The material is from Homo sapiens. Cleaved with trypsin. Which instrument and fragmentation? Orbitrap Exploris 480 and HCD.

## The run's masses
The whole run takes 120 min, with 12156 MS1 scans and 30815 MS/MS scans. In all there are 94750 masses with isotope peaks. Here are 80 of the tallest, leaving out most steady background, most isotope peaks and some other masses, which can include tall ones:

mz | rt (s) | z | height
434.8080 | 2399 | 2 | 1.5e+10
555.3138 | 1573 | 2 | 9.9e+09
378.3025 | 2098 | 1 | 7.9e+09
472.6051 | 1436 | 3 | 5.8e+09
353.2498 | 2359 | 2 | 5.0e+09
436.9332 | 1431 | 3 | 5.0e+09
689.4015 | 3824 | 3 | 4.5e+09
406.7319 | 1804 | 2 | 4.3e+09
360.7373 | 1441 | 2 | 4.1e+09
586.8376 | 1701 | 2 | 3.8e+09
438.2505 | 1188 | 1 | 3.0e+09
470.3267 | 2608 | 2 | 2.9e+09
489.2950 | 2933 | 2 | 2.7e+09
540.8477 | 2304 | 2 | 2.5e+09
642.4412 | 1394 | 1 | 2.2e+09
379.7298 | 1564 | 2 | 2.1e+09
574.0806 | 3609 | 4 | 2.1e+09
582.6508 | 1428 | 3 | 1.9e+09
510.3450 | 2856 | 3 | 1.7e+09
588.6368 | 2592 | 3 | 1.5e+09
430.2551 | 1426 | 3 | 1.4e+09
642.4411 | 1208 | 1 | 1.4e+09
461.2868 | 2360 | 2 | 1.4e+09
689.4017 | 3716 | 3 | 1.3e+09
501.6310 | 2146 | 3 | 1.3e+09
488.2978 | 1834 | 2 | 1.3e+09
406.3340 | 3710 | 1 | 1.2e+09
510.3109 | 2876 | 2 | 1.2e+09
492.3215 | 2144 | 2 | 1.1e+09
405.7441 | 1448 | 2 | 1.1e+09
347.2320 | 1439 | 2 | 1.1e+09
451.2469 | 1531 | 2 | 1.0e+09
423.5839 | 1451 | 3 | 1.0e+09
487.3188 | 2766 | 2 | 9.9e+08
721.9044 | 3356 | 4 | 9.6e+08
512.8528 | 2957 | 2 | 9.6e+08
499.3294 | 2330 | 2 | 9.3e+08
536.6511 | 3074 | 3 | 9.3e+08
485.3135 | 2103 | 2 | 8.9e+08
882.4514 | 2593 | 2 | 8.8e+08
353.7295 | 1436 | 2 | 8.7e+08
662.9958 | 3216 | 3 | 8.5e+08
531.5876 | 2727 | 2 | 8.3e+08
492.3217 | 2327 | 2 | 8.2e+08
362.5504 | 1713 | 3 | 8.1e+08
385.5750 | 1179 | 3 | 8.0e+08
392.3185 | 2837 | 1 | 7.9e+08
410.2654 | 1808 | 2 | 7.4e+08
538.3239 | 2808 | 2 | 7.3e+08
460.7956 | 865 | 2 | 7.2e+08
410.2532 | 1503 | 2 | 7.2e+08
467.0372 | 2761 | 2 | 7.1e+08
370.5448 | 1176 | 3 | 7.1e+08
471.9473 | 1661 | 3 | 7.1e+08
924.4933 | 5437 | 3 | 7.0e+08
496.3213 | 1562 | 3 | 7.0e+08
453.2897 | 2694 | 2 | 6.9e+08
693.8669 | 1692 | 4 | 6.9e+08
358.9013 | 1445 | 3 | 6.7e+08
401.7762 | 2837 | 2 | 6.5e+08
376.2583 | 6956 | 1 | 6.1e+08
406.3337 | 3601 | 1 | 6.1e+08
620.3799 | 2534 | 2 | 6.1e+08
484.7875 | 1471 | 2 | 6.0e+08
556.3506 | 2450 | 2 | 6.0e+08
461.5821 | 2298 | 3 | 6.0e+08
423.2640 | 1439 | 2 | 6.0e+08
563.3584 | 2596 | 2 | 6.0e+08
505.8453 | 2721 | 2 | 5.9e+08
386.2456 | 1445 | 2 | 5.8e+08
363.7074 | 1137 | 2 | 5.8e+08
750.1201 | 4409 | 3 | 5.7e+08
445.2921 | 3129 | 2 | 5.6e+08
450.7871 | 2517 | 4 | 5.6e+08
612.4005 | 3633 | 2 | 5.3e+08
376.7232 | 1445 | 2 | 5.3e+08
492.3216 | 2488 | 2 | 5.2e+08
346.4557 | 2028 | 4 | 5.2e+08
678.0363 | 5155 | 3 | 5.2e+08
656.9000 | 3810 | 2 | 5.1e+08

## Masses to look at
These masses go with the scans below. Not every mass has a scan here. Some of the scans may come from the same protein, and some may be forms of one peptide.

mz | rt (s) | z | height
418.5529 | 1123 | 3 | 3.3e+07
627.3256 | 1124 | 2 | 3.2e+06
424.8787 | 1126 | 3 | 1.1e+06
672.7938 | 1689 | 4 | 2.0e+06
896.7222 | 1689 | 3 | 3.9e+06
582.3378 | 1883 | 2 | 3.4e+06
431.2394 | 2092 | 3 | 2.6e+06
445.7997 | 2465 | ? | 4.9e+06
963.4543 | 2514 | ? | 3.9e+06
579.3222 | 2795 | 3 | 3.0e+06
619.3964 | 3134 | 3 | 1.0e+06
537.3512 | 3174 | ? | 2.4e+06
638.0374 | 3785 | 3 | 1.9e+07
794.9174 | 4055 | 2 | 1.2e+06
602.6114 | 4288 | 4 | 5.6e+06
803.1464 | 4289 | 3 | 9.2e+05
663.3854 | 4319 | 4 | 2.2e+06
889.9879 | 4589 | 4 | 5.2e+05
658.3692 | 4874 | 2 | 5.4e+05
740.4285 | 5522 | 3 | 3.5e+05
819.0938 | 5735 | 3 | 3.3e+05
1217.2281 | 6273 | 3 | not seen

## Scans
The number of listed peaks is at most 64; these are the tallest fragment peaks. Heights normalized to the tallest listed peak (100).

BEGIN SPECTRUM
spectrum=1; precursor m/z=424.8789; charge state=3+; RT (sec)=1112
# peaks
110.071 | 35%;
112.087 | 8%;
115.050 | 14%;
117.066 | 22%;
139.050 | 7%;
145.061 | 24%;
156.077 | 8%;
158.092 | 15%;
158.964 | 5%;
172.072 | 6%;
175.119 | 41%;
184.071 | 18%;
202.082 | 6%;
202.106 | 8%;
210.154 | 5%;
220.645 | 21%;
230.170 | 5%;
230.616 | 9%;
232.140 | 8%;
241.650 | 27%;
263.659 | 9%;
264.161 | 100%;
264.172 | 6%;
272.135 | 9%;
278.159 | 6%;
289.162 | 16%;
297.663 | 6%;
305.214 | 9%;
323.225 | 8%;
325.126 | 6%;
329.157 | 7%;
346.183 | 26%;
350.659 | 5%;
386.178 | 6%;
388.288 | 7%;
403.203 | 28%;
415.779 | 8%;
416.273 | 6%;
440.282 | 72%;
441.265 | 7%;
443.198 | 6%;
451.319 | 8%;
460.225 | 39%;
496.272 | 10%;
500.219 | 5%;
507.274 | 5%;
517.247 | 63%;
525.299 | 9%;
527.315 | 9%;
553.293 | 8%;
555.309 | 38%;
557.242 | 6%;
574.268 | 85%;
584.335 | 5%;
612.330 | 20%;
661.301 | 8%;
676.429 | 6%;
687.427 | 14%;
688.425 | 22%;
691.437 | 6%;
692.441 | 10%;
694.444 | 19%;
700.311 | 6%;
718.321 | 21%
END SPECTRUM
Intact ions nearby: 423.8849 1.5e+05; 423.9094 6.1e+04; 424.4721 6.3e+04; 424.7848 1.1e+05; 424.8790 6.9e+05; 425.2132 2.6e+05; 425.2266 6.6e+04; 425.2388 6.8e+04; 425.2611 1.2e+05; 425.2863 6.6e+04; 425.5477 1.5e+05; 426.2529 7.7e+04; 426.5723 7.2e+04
Peak identities:
y1: 175.119
y2: 232.140
y3: 289.162
y4: 346.183
y5: 403.203
y5^2: 202.106
y6: 460.225
y6^2: 230.616
y7: 517.247
y8: 574.268
y9: 661.301
y10: 718.321
b2: 555.309
b3: 612.330
y1-NH3: 158.092
y3-NH3: 272.135
y4-NH3: 329.157
y5-NH3: 386.178
y6-NH3: 443.198
y7-NH3: 500.219
y8-NH3: 557.242
y10-H2O: 700.311
y10-H2O^2: 350.659
a2: 527.315
a3: 584.335
internal GG: 115.050
internal GS-CO: 117.066
internal GS: 145.061
internal GGG: 172.072
internal GSG-H2O: 184.071
internal GSG: 202.082
imm. R-NH3: 112.087
intact tag: 305.214
Candidate sequences:
1) [TMTpro]-SYGSGGGGGGGR [99%]
From: Keratin, type II cytoskeletal 1 (KRT1, P04264) (or a close relative), a common contaminant

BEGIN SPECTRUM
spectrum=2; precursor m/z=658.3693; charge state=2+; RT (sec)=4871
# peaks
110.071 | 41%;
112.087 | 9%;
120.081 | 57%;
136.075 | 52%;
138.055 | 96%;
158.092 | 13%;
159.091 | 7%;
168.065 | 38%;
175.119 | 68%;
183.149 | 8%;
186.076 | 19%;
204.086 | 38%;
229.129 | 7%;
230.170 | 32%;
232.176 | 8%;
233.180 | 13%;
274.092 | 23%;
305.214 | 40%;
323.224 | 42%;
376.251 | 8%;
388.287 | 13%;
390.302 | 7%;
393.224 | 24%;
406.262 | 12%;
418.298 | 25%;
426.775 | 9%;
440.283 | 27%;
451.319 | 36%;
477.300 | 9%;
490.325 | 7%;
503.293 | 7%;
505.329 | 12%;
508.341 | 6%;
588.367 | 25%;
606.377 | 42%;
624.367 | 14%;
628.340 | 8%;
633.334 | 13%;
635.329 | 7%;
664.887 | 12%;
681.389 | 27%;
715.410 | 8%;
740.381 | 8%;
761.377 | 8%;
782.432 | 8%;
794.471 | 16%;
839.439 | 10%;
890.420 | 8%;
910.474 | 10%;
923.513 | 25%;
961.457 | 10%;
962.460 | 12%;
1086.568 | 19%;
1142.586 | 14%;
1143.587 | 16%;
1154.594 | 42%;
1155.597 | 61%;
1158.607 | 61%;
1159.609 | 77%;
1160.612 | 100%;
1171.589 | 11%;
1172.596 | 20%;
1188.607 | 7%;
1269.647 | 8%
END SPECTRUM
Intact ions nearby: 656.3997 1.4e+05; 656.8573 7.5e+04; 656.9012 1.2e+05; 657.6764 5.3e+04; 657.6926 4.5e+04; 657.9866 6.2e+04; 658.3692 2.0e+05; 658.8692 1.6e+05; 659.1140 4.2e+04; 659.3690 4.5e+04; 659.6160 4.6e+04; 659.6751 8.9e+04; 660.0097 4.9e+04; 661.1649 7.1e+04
Peak identities:
y1: 175.119
y3: 393.224
y7: 839.439
y8: 910.474
b1: 406.262
b2: 477.300
b3: 624.367
b4: 681.389
b5: 794.471
b6: 923.513
y1-NH3: 158.092
y2-NH3: 229.129
imm. R-NH3: 112.087
imm. F: 120.081
intact tag: 305.214
Candidate sequences:
1) [TMTpro]-TAFGIEFAR [99%]
From: Integrin alpha-11 (ITGA11, Q9UKX5)

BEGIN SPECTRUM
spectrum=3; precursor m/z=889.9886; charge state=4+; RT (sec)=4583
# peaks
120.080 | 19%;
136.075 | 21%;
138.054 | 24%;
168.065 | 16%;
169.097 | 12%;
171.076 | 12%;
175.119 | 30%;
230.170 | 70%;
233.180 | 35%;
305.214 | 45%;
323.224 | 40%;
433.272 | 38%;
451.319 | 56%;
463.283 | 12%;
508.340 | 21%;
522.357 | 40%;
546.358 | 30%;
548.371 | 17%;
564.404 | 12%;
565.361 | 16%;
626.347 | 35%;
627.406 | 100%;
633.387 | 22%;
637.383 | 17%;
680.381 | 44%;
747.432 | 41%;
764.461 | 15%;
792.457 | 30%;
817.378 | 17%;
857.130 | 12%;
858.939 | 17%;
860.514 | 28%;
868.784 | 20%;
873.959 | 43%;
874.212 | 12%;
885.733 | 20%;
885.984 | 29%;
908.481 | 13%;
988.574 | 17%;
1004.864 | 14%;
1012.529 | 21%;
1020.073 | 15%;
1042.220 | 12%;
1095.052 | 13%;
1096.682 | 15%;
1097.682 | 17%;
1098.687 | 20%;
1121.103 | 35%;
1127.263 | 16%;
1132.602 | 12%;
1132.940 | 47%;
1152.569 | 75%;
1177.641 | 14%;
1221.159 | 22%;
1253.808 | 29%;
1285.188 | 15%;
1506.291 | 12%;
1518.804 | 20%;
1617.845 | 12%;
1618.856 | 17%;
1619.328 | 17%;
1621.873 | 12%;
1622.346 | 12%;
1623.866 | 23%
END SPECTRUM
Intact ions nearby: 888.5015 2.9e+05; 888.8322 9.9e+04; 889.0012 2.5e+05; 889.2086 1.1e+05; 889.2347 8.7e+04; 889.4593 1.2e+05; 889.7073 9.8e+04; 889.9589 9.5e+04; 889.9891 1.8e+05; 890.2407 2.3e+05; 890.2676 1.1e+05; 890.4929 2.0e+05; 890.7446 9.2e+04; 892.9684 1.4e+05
Peak identities:
y1: 451.319
y2: 522.357
y3: 637.383
y6: 1253.808
y6^2: 627.406
y13^2: 1020.073
y13^3: 680.381
y15^2: 1121.103
y16^2: 1177.641
y17^2: 1221.159
y18^2: 1285.188
y18^3: 857.130
y22^2: 1506.291
y23^3: 1042.220
b1: 433.272
b2: 546.358
b3: 633.387
b4: 747.432
b5: 860.514
b6: 988.574
b11: 1518.804
b17^2: 1095.052
b18^2: 1152.569
b22^3: 1012.529
precursor-NH3^4: 885.733
intact tag: 305.214
precursor-NH3^4+i: 885.984
Candidate sequences:
1) [TMTpro]-QISNLQQSISDAEQRGEN[Deamidated]ALK[TMTpro]DAK[TMTpro] [98%]
From: Keratin, type II cytoskeletal 1 (KRT1, P04264) (or a close relative), a common contaminant

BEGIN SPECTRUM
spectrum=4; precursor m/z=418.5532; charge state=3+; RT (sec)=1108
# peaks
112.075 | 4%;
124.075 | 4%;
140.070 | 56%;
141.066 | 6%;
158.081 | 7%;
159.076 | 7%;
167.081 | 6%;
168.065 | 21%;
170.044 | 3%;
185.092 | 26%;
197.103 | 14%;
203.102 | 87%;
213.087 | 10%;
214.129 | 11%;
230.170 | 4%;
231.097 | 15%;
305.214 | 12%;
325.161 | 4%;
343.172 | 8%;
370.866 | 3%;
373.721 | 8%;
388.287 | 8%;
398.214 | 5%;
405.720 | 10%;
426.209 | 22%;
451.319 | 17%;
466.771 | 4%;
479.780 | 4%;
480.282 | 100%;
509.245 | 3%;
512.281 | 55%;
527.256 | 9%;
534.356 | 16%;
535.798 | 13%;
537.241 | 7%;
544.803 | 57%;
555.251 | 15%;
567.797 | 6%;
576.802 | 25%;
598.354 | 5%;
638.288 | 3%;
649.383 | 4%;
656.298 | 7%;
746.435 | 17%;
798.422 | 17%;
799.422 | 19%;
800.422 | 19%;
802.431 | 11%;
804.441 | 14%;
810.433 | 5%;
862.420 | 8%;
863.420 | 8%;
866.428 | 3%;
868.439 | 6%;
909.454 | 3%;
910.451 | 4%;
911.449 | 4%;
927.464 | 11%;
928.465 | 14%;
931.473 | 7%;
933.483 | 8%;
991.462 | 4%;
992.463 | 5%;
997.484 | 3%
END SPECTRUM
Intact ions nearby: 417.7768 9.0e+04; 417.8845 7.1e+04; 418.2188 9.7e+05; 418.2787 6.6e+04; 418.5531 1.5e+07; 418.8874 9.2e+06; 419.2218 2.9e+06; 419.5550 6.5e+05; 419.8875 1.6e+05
Peak identities:
y1: 451.319
y2: 598.354
y4: 810.433
y4^2: 405.720
y6^2: 512.281
y7^2: 576.802
b2: 231.097
b6: 656.298
y2-CH4SO: 534.356
y3-CH4SO: 649.383
y4-CH4SO: 746.435
y4-CH4SO^2: 373.721
y6-CH4SO^2: 480.282
y7-CH4SO^2: 544.803
y7-H2O^2: 567.797
b2-H2O: 213.087
b4-H2O: 426.209
b6-H2O: 638.288
a2: 203.102
internal EGR-H2O: 325.161
internal EGR: 343.172
intact tag: 305.214
Candidate sequences:
1) TEGRPDM[Oxidation]K[TMTpro] [99%]
From: Apolipoprotein M (APOM, O95445)

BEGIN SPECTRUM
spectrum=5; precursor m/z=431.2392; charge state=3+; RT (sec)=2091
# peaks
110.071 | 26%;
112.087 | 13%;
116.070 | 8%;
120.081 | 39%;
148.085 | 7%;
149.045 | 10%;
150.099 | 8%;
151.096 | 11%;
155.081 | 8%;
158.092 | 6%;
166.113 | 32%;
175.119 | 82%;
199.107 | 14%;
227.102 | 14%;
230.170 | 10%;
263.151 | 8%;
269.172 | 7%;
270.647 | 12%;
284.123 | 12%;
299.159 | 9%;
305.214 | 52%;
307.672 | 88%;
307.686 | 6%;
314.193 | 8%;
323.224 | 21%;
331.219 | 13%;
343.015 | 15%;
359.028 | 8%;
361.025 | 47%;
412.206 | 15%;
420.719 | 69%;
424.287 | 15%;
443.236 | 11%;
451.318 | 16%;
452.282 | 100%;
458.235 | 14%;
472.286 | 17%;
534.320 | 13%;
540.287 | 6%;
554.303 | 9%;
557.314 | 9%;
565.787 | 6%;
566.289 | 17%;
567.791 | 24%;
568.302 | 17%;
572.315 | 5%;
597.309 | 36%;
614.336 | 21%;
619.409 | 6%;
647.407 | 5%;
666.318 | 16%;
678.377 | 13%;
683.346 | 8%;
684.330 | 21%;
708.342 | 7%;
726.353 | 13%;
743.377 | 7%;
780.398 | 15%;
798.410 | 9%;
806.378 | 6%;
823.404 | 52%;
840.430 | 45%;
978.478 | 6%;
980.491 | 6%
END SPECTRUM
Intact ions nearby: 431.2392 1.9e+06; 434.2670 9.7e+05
Peak identities:
y1: 175.119
y2: 331.219
y2^2: 166.113
y4: 557.314
y5: 614.336
y5^2: 307.672
y6: 743.377
y7: 840.430
y7^2: 420.719
b1: 452.282
b3: 678.377
y1-NH3: 158.092
y2-NH3: 314.193
y3-NH3: 443.236
y4-NH3: 540.287
y4-NH3^2: 270.647
y5-NH3: 597.309
y5-NH3^2: 299.159
y6-NH3: 726.353
y7-NH3: 823.404
y7-NH3^2: 412.206
a1: 424.287
internal GP: 155.081
internal PE-CO: 199.107
internal PE: 227.102
internal PEG: 284.123
internal PEGPER: 666.318
imm. R-NH3: 112.087
imm. F: 120.081
intact tag: 305.214
Candidate sequences:
1) [TMTpro]-FPEGPERR [99%]
From: Rho guanine nucleotide exchange factor 2 (ARHGEF2, Q92974)

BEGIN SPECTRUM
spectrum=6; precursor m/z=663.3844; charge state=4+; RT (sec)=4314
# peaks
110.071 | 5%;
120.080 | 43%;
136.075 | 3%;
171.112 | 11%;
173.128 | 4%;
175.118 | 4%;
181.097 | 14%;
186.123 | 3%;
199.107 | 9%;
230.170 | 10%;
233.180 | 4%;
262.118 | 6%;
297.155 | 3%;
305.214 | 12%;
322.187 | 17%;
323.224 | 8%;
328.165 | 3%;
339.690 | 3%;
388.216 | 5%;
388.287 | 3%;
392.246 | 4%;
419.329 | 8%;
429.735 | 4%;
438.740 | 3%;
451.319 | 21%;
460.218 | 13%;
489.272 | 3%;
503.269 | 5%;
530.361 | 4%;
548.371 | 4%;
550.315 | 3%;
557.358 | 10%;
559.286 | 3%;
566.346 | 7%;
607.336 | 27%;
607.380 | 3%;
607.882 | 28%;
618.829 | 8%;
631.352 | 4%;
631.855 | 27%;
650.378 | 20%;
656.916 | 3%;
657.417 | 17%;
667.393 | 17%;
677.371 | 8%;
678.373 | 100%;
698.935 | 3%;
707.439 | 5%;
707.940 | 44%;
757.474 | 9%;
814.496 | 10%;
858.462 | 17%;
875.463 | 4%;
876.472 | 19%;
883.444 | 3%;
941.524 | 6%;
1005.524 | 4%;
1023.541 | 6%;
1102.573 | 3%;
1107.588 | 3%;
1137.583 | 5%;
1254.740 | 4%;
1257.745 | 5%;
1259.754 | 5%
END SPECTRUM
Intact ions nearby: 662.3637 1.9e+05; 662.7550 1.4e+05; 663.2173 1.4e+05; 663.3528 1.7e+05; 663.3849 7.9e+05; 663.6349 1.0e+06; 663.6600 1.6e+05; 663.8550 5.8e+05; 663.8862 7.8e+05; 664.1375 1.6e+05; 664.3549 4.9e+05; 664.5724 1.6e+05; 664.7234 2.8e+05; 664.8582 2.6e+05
Peak identities: -
Candidate sequences: not identified

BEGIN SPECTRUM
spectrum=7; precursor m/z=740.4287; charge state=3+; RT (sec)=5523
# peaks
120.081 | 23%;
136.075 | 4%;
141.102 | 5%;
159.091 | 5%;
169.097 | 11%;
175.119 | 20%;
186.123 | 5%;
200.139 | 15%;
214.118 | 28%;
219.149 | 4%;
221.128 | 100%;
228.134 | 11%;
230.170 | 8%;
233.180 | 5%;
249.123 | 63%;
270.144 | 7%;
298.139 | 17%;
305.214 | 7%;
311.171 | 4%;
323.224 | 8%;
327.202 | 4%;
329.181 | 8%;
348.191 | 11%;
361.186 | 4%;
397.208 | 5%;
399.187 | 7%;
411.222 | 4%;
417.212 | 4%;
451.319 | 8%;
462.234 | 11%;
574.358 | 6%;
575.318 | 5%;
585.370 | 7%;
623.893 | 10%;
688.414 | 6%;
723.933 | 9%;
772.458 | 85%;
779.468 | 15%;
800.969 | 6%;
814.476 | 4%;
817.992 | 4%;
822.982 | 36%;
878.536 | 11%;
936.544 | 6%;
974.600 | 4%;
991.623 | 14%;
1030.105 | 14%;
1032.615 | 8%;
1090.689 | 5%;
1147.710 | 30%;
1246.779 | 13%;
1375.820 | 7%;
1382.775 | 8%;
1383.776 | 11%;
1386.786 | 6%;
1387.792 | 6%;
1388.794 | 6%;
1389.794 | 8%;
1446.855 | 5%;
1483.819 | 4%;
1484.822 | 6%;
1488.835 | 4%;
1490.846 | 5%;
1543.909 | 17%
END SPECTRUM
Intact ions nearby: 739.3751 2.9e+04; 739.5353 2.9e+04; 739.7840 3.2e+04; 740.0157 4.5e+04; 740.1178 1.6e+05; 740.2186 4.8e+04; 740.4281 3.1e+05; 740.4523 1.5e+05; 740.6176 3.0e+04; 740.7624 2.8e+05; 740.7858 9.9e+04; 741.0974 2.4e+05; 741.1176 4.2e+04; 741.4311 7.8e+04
Peak identities:
y1: 175.119
y4: 779.468
y5: 878.536
y6: 991.623
y7: 1090.689
y8: 1147.710
y8^2: 574.358
y9: 1246.779
y9^2: 623.893
y10: 1375.820
y10^2: 688.414
y11: 1446.855
y11^2: 723.933
y12: 1543.909
y12^2: 772.458
y13^2: 822.982
y15^2: 936.544
b2: 249.123
b3: 348.191
b4: 462.234
b5: 575.318
y6-NH3: 974.600
y13-NH3^2: 814.476
a2: 221.128
internal PA-CO: 141.102
internal PA: 169.097
internal VN-CO: 186.123
internal NI-CO: 200.139
internal VN: 214.118
internal NI: 228.134
internal TPA: 270.144
internal PAE: 298.139
internal NIT-H2O: 311.171
internal VNI: 327.202
internal NIT: 329.181
internal FVN: 361.186
internal PAEV: 397.208
internal TPAE: 399.187
imm. F: 120.081
intact tag: 305.214
Candidate sequences:
1) TFVNITPAEVGVLVGK[TMTpro]DR [99%]
From: Profilin-1 (PFN1, P07737)

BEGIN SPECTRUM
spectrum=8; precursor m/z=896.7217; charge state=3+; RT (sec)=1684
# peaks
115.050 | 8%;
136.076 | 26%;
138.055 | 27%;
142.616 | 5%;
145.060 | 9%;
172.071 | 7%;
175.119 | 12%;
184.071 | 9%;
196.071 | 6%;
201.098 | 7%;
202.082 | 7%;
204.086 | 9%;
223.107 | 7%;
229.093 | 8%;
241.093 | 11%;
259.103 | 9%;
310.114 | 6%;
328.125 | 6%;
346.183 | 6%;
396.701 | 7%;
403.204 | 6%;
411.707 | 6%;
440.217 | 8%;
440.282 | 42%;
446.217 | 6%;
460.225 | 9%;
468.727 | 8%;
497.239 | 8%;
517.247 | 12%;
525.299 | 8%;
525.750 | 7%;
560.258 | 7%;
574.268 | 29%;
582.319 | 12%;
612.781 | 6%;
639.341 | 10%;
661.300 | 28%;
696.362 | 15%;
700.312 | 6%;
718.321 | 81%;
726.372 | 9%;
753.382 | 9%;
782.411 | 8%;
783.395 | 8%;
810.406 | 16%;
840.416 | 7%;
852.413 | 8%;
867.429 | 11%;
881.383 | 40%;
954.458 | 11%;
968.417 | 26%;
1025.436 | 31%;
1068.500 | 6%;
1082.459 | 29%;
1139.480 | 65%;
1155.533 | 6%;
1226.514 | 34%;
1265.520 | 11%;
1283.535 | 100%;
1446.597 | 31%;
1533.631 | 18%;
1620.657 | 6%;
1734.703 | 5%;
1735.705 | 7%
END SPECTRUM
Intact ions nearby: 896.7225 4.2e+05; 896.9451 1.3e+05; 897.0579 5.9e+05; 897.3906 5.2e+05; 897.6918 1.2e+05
Relative to scan 1, this peptide measures about 1415.53 Da heavier. Shared peaks include that scan's y1, y4, y5, y6, y7, y8, y9 and y10.
Peak identities:
y1: 175.119
y4: 346.183
y5: 403.204
y6: 460.225
y7: 517.247
y8: 574.268
y9: 661.300
y10: 718.321
y11: 881.383
y12: 968.417
y13: 1025.436
y14: 1082.459
y15: 1139.480
y16: 1226.514
y17: 1283.535
y18: 1446.597
y19: 1533.631
y20: 1620.657
y22: 1734.703
b7: 810.406
b8: 867.429
b9: 954.458
b11: 1068.500
b12: 1155.533
y10-H2O: 700.312
y17-H2O: 1265.520
a7: 782.411
internal GG: 115.050
internal GS: 145.060
internal GGG: 172.071
internal GSG-H2O: 184.071
internal GSG: 202.082
internal GGGG: 229.093
internal GSGG: 259.103
imm. Y: 136.076
y22+i: 1735.705
Candidate sequences:
1) [TMTpro]-GGGGGGYGSGGSSYGSGGGSYGSGGGGGGGR [99%]
From: Keratin, type II cytoskeletal 1 (KRT1, P04264) (or a close relative), a common contaminant

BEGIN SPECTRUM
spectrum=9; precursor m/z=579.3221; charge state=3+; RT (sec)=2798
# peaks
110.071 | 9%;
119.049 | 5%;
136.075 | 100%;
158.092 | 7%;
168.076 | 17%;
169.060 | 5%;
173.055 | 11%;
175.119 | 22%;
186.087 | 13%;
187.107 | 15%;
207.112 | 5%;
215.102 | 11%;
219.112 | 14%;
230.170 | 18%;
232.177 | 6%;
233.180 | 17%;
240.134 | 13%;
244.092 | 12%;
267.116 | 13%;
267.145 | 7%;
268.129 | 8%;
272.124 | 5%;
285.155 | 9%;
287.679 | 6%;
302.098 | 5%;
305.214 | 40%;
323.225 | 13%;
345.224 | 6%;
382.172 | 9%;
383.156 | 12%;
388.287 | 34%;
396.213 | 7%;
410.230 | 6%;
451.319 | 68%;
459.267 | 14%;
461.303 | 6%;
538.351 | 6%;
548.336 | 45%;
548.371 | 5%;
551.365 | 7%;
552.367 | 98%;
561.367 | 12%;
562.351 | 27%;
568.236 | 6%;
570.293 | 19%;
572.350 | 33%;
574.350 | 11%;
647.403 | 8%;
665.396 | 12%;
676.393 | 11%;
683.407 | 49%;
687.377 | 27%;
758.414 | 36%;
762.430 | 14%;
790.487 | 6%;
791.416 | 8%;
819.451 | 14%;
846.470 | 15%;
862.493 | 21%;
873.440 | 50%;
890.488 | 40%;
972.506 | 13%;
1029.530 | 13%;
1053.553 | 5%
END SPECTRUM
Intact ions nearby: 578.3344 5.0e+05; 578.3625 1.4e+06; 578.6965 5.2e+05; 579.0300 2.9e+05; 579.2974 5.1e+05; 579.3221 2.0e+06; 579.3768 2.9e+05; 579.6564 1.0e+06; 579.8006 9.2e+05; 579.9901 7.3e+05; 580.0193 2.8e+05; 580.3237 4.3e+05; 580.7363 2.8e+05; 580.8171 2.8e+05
Peak identities:
y1: 451.319
y2: 552.367
y3: 683.407
y4: 846.470
b2: 548.336
b3: 647.403
b4: 762.430
b5: 819.451
b5^2: 410.230
b6: 890.488
b7: 1053.553
y3-H2O: 665.396
a6: 862.493
internal DG: 173.055
internal DV-CO: 187.107
internal DV: 215.102
internal DGA: 244.092
internal VDG: 272.124
imm. Y: 136.075
intact tag: 305.214
Candidate sequences:
1) K[TMTpro]DVDGAYMTK[TMTpro] [98%]
From: Keratin, type II cytoskeletal 1 (KRT1, P04264) (or a close relative), a common contaminant

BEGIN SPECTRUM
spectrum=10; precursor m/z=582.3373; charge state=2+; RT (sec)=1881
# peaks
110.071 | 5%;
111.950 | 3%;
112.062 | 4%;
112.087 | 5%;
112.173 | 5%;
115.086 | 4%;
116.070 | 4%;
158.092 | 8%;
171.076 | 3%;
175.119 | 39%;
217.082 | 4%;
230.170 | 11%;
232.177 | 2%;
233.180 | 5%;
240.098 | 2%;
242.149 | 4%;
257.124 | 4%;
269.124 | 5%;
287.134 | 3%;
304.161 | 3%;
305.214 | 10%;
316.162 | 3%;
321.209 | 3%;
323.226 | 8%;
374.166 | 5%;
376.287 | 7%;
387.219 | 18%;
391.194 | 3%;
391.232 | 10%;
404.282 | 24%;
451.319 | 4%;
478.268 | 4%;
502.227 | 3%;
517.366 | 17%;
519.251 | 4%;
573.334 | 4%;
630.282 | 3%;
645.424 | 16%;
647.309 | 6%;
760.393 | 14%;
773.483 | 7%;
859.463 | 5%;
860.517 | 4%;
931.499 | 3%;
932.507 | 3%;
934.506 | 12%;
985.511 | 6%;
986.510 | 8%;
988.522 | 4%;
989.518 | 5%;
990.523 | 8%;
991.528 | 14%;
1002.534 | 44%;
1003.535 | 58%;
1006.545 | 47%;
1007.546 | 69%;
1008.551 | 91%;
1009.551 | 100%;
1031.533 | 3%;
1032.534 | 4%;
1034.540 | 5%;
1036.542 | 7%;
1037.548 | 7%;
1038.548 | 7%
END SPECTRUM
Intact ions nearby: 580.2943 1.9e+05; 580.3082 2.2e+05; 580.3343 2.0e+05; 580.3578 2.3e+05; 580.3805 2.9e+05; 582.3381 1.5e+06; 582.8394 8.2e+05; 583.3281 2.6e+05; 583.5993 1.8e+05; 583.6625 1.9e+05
Peak identities:
y1: 175.119
y2: 304.161
y3: 391.194
y4: 519.251
y5: 647.309
y6: 760.393
b1: 404.282
b2: 517.366
b3: 645.424
b4: 773.483
b5: 860.517
y1-NH3: 158.092
y2-NH3: 287.134
y3-NH3: 374.166
y4-NH3: 502.227
y5-NH3: 630.282
a1: 376.287
precursor-H2O^2: 573.334
imm. R-NH3: 112.087
intact tag: 305.214
Candidate sequences:
1) [TMTpro]-VIQQSER [99%]
From: Integrin alpha-11 (ITGA11, Q9UKX5)

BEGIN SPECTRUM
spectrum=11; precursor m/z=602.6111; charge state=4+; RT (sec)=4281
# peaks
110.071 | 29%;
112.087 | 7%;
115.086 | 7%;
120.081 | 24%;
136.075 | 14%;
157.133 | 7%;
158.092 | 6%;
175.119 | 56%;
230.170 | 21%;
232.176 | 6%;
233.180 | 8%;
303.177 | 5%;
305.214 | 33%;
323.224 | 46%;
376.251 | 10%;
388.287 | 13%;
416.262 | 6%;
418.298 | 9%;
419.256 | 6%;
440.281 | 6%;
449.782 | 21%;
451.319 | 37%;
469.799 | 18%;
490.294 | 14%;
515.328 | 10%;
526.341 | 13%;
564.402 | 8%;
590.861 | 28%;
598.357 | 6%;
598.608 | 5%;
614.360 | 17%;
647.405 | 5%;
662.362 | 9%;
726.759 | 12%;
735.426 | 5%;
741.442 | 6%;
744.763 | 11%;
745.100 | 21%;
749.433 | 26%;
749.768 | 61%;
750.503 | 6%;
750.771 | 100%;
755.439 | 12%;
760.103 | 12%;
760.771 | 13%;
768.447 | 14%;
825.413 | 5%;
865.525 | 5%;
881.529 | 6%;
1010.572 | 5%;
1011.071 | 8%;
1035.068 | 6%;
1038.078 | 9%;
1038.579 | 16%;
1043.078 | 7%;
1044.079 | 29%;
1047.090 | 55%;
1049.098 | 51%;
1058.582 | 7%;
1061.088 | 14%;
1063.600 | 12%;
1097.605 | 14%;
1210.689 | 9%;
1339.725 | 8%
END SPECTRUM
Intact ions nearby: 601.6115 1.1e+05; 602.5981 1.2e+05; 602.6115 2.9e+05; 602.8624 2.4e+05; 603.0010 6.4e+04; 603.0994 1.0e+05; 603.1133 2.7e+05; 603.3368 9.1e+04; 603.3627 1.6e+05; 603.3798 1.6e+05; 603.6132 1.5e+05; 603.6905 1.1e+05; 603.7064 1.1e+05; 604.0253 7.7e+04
Peak identities:
y1: 175.119
y2: 303.177
y3: 416.262
y4: 515.328
y7^2: 449.782
y10^2: 614.360
y12^2: 735.426
b1: 419.256
b3^2: 469.799
b4^2: 526.341
b5^2: 590.861
b6^2: 647.405
b8^2: 755.439
y1-NH3: 158.092
y6-NH3: 768.447
y7-NH3: 881.529
y8-NH3: 1010.572
y9-NH3: 1097.605
y10-NH3: 1210.689
y11-NH3: 1339.725
precursor-NH3^4: 598.357
imm. R-NH3: 112.087
intact tag: 305.214
precursor-NH3^4+i: 598.608
Candidate sequences:
1) [TMTpro]-NSK[TMTpro]IEISELNRVIQR [99%]
From: Keratin, type II cytoskeletal 1 (KRT1, P04264) (or a close relative), a common contaminant

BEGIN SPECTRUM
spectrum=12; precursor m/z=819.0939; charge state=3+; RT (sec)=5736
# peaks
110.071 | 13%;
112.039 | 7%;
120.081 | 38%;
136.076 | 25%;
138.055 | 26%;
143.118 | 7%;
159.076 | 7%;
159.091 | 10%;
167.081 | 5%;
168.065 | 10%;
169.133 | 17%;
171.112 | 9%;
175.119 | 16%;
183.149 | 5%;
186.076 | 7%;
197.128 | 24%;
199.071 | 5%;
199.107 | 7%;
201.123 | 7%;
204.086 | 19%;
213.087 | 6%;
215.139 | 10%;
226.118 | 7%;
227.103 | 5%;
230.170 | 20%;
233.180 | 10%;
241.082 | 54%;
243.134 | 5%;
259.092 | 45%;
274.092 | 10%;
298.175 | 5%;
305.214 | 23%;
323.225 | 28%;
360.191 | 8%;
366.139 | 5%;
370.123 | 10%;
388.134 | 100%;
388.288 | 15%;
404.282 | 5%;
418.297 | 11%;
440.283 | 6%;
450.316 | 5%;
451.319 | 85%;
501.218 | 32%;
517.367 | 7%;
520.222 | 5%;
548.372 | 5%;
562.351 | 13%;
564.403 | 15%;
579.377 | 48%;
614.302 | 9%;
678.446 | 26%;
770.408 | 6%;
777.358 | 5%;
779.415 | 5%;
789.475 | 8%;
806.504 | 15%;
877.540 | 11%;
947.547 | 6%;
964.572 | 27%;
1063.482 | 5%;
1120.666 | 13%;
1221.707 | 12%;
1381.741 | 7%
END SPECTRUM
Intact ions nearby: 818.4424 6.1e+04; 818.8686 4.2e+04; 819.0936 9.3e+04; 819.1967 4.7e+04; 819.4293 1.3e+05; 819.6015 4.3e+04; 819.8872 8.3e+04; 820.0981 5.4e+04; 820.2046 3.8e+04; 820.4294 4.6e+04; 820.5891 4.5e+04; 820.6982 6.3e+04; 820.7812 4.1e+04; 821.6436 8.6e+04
Peak identities:
y1: 451.319
y2: 579.377
y3: 678.446
y4: 806.504
y5: 877.540
y6: 964.572
y8: 1120.666
y9: 1221.707
y10: 1381.741
b2: 259.092
b3: 388.134
b4: 501.218
b5: 614.302
y2-NH3: 562.351
y4-NH3: 789.475
y6-NH3: 947.547
b2-H2O: 241.082
b3-H2O: 370.123
internal TG: 159.076
internal PV-CO: 169.133
internal TP-CO: 171.112
internal PV: 197.128
internal TP: 199.107
internal IT: 215.139
internal EI: 243.134
internal TPV: 298.175
internal PVY: 360.191
internal PVYC[Carbamidomethyl]: 520.222
imm. Y: 136.076
intact tag: 305.214
Candidate sequences:
1) [Acetyl]-SEEIITPVYC[Carbamidomethyl]TGVSAQVQK[TMTpro] [99%]
From: Calpain-1 catalytic subunit (CAPN1, P07384)

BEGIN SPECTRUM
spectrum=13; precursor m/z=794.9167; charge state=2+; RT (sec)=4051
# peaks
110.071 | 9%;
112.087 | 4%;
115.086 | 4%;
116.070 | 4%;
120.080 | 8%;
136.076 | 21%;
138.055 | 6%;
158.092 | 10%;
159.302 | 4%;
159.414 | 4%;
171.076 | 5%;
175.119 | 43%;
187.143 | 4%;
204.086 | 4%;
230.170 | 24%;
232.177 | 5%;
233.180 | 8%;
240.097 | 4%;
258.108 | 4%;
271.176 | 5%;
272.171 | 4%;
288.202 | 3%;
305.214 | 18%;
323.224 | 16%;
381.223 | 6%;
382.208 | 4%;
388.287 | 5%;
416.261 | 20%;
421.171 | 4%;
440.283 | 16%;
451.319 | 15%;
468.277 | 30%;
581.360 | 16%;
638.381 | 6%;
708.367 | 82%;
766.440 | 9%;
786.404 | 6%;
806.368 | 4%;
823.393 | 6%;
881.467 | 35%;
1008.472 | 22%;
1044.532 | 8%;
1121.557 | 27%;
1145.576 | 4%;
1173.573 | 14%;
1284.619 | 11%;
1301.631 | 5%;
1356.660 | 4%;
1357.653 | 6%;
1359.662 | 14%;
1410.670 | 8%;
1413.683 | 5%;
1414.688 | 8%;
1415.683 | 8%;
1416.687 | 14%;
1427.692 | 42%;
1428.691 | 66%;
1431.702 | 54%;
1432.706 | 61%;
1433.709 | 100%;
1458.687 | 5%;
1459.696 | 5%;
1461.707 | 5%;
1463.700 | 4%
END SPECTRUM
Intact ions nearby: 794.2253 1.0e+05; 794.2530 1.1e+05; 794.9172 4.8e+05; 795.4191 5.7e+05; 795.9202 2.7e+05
Peak identities:
y1: 175.119
y2: 288.202
y3: 416.261
y5: 708.367
y6: 823.393
y8: 1008.472
y9: 1121.557
b1: 468.277
b2: 581.360
b3: 638.381
b4: 766.440
b5: 881.467
b6: 1044.532
b7: 1173.573
b8: 1301.631
y1-NH3: 158.092
y2-NH3: 271.176
y6-NH3: 806.368
a1: 440.283
a7: 1145.576
precursor-NH3^2: 786.404
internal EQ-H2O: 240.097
internal EQ: 258.108
internal YEQ: 421.171
imm. R-NH3: 112.087
imm. Y: 136.076
intact tag: 305.214
Candidate sequences:
1) [TMTpro]-YLGQDYEQLR [99%]
From: Calpain-1 catalytic subunit (CAPN1, P07384)

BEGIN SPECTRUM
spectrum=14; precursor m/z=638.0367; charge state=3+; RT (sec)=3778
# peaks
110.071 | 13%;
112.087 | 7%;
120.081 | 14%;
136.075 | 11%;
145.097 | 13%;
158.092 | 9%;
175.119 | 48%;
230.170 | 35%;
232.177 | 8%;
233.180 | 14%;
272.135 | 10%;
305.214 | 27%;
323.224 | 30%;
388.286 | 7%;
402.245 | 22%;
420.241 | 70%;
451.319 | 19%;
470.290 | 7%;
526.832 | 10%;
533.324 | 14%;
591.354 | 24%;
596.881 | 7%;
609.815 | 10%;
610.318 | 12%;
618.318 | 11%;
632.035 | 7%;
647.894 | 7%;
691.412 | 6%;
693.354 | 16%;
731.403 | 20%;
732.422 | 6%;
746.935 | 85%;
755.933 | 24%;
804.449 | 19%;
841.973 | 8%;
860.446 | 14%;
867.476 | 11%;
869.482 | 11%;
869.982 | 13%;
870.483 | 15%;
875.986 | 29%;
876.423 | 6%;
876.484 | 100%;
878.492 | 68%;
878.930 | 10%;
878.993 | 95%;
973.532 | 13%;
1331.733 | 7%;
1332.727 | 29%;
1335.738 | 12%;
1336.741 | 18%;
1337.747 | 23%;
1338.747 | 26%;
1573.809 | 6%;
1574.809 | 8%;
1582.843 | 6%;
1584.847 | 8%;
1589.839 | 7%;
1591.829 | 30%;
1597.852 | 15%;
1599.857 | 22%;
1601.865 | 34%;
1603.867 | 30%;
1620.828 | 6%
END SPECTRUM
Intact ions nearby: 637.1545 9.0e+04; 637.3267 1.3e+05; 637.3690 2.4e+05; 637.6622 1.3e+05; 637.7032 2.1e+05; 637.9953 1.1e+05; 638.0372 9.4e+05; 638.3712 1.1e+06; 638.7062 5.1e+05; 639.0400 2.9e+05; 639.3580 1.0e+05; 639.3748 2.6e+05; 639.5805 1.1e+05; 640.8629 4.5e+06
Peak identities:
y1: 175.119
y3: 402.245
y5: 618.318
y6: 731.403
y7: 860.446
y8: 973.532
y10^2: 746.935
b1: 420.241
b3^2: 470.290
b4^2: 526.832
b5^2: 591.354
b6^2: 647.894
b7^2: 691.412
b8^2: 755.933
y1-NH3: 158.092
y2-NH3: 272.135
precursor-H2O^3: 632.035
imm. R-NH3: 112.087
intact tag: 305.214
Candidate sequences:
1) [TMTpro]-N[Deamidated]SK[TMTpro]IEISELNR [99%]
From: Keratin, type II cytoskeletal 1 (KRT1, P04264) (or a close relative), a common contaminant

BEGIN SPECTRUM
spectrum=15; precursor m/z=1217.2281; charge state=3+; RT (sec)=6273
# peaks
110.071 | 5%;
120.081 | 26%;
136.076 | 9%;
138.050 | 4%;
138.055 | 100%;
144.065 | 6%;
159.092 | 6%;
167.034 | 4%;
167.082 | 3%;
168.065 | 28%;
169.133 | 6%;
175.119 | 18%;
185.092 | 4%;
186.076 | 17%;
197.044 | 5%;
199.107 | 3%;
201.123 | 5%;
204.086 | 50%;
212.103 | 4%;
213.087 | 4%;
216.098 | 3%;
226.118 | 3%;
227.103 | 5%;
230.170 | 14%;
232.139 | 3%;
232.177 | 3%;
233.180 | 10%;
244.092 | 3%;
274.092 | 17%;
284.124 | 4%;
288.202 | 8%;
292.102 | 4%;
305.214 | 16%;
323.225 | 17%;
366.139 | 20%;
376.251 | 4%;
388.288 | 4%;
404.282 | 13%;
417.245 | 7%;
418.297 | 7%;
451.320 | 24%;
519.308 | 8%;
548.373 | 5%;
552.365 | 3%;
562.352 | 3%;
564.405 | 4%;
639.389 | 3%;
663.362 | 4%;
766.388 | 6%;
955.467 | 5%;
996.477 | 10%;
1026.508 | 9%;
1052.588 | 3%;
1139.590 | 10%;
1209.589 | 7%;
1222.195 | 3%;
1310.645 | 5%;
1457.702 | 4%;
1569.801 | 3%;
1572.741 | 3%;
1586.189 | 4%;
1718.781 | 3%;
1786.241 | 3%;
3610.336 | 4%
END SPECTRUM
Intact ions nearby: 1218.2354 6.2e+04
Peak identities:
y1: 175.119
y2: 288.202
y3: 417.245
y5: 766.388
y7: 996.477
y10: 1209.589
y11: 1310.645
y12: 1457.702
y13: 1572.741
b1: 404.282
b2: 519.308
b4: 663.362
b6: 955.467
b7: 1026.508
b8: 1139.590
internal TGG: 216.098
imm. F: 120.081
imm. Y: 136.076
imm. W: 159.092
intact tag: 305.214
Candidate sequences:
1) [TMTpro]-VN[Deamidated]GSYEALSGGSTSEGFEDFTGGVTEWYELR [99%]
From: Calpain-1 catalytic subunit (CAPN1, P07384)

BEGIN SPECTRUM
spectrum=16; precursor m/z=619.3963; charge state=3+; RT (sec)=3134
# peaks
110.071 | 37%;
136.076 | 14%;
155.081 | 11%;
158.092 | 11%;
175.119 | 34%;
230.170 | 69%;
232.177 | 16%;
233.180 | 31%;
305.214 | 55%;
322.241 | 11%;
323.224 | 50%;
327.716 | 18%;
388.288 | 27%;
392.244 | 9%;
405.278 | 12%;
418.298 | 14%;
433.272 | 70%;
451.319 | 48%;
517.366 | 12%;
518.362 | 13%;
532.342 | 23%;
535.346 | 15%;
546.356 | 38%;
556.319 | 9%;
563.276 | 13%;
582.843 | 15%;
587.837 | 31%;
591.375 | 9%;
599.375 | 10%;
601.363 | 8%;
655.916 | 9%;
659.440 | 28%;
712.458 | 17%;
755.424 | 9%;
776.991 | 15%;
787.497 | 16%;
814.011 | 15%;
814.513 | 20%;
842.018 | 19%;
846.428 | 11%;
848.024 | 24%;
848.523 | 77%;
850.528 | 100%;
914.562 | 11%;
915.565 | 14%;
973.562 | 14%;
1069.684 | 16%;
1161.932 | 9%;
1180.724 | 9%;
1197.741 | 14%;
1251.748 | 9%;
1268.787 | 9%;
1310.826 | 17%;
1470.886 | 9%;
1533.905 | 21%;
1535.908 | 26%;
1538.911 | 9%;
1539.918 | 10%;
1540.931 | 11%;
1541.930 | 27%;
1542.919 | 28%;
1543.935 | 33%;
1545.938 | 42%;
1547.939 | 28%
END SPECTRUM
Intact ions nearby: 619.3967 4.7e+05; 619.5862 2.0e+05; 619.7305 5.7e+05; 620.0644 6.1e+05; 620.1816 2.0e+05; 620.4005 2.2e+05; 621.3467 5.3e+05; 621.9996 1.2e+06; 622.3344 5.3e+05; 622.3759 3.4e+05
Peak identities:
y1: 451.319
y4: 1069.684
y4^2: 535.346
y5: 1197.741
y5^2: 599.375
y6: 1310.826
y6^2: 655.916
y7^2: 712.458
b1: 433.272
b2: 546.356
b3: 659.440
b4: 787.497
b6: 973.562
y5-NH3: 1180.724
a1: 405.278
a2: 518.362
intact tag: 305.214
Candidate sequences:
1) [TMTpro]-QILQGEK[TMTpro]K[TMTpro] [99%]
From: Signal transducer and activator of transcription 6 (STAT6, P42226)

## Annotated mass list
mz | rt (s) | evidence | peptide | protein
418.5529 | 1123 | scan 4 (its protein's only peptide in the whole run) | TEGRPDM[Oxidation]K[TMTpro] | APOM (rests on one peptide)
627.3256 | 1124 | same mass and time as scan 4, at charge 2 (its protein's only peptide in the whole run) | TEGRPDM[Oxidation]K[TMTpro] | APOM (rests on one peptide)
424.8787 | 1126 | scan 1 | [TMTpro]-SYGSGGGGGGGR | KRT1 (or a close relative), a contaminant
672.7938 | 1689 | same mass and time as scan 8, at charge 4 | [TMTpro]-GGGGGGYGSGGSSYGSGGGSYGSGGGGGGGR | KRT1 (or a close relative), a contaminant
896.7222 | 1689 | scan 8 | [TMTpro]-GGGGGGYGSGGSSYGSGGGSYGSGGGGGGGR | KRT1 (or a close relative), a contaminant
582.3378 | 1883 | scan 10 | [TMTpro]-VIQQSER | ITGA11
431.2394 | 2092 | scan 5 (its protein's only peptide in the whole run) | [TMTpro]-FPEGPERR | ARHGEF2 (rests on one peptide)
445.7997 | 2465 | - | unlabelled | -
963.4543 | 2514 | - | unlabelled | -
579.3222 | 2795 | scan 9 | K[TMTpro]DVDGAYMTK[TMTpro] | KRT1 (or a close relative), a contaminant
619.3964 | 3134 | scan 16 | [TMTpro]-QILQGEK[TMTpro]K[TMTpro] | STAT6
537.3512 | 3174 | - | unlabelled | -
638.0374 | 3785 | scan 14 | [TMTpro]-N[Deamidated]SK[TMTpro]IEISELNR | KRT1 (or a close relative), a contaminant
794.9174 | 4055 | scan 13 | [TMTpro]-YLGQDYEQLR | CAPN1
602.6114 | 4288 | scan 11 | [TMTpro]-NSK[TMTpro]IEISELNRVIQR | KRT1 (or a close relative), a contaminant
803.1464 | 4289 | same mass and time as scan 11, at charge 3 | [TMTpro]-NSK[TMTpro]IEISELNRVIQR | KRT1 (or a close relative), a contaminant
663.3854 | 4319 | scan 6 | unlabelled | -
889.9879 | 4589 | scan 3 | [TMTpro]-QISNLQQSISDAEQRGEN[Deamidated]ALK[TMTpro]DAK[TMTpro] | KRT1 (or a close relative), a contaminant
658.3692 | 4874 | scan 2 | [TMTpro]-TAFGIEFAR | ITGA11
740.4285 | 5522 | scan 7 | TFVNITPAEVGVLVGK[TMTpro]DR | PFN1
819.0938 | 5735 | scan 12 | [Acetyl]-SEEIITPVYC[Carbamidomethyl]TGVSAQVQK[TMTpro] | CAPN1
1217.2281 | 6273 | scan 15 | [TMTpro]-VN[Deamidated]GSYEALSGGSTSEGFEDFTGGVTEWYELR | CAPN1

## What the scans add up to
- Scans 1, 3, 8, 9, 11 and 14: 6 peptides of Keratin, type II cytoskeletal 1 (KRT1, P04264), a common contaminant. These scans cover residues 289-298, 393-407, 418-441 and 519-549 of its 644 residues.
- Scans 2 and 10: 2 peptides of Integrin alpha-11 (ITGA11, Q9UKX5). These scans cover residues 242-250 and 283-289 of its 1188 residues.
- Scans 12, 13 and 15: 3 peptides of Calpain-1 catalytic subunit (CAPN1, P07384). These scans cover residues 2-20, 37-46 and 198-228 of its 714 residues.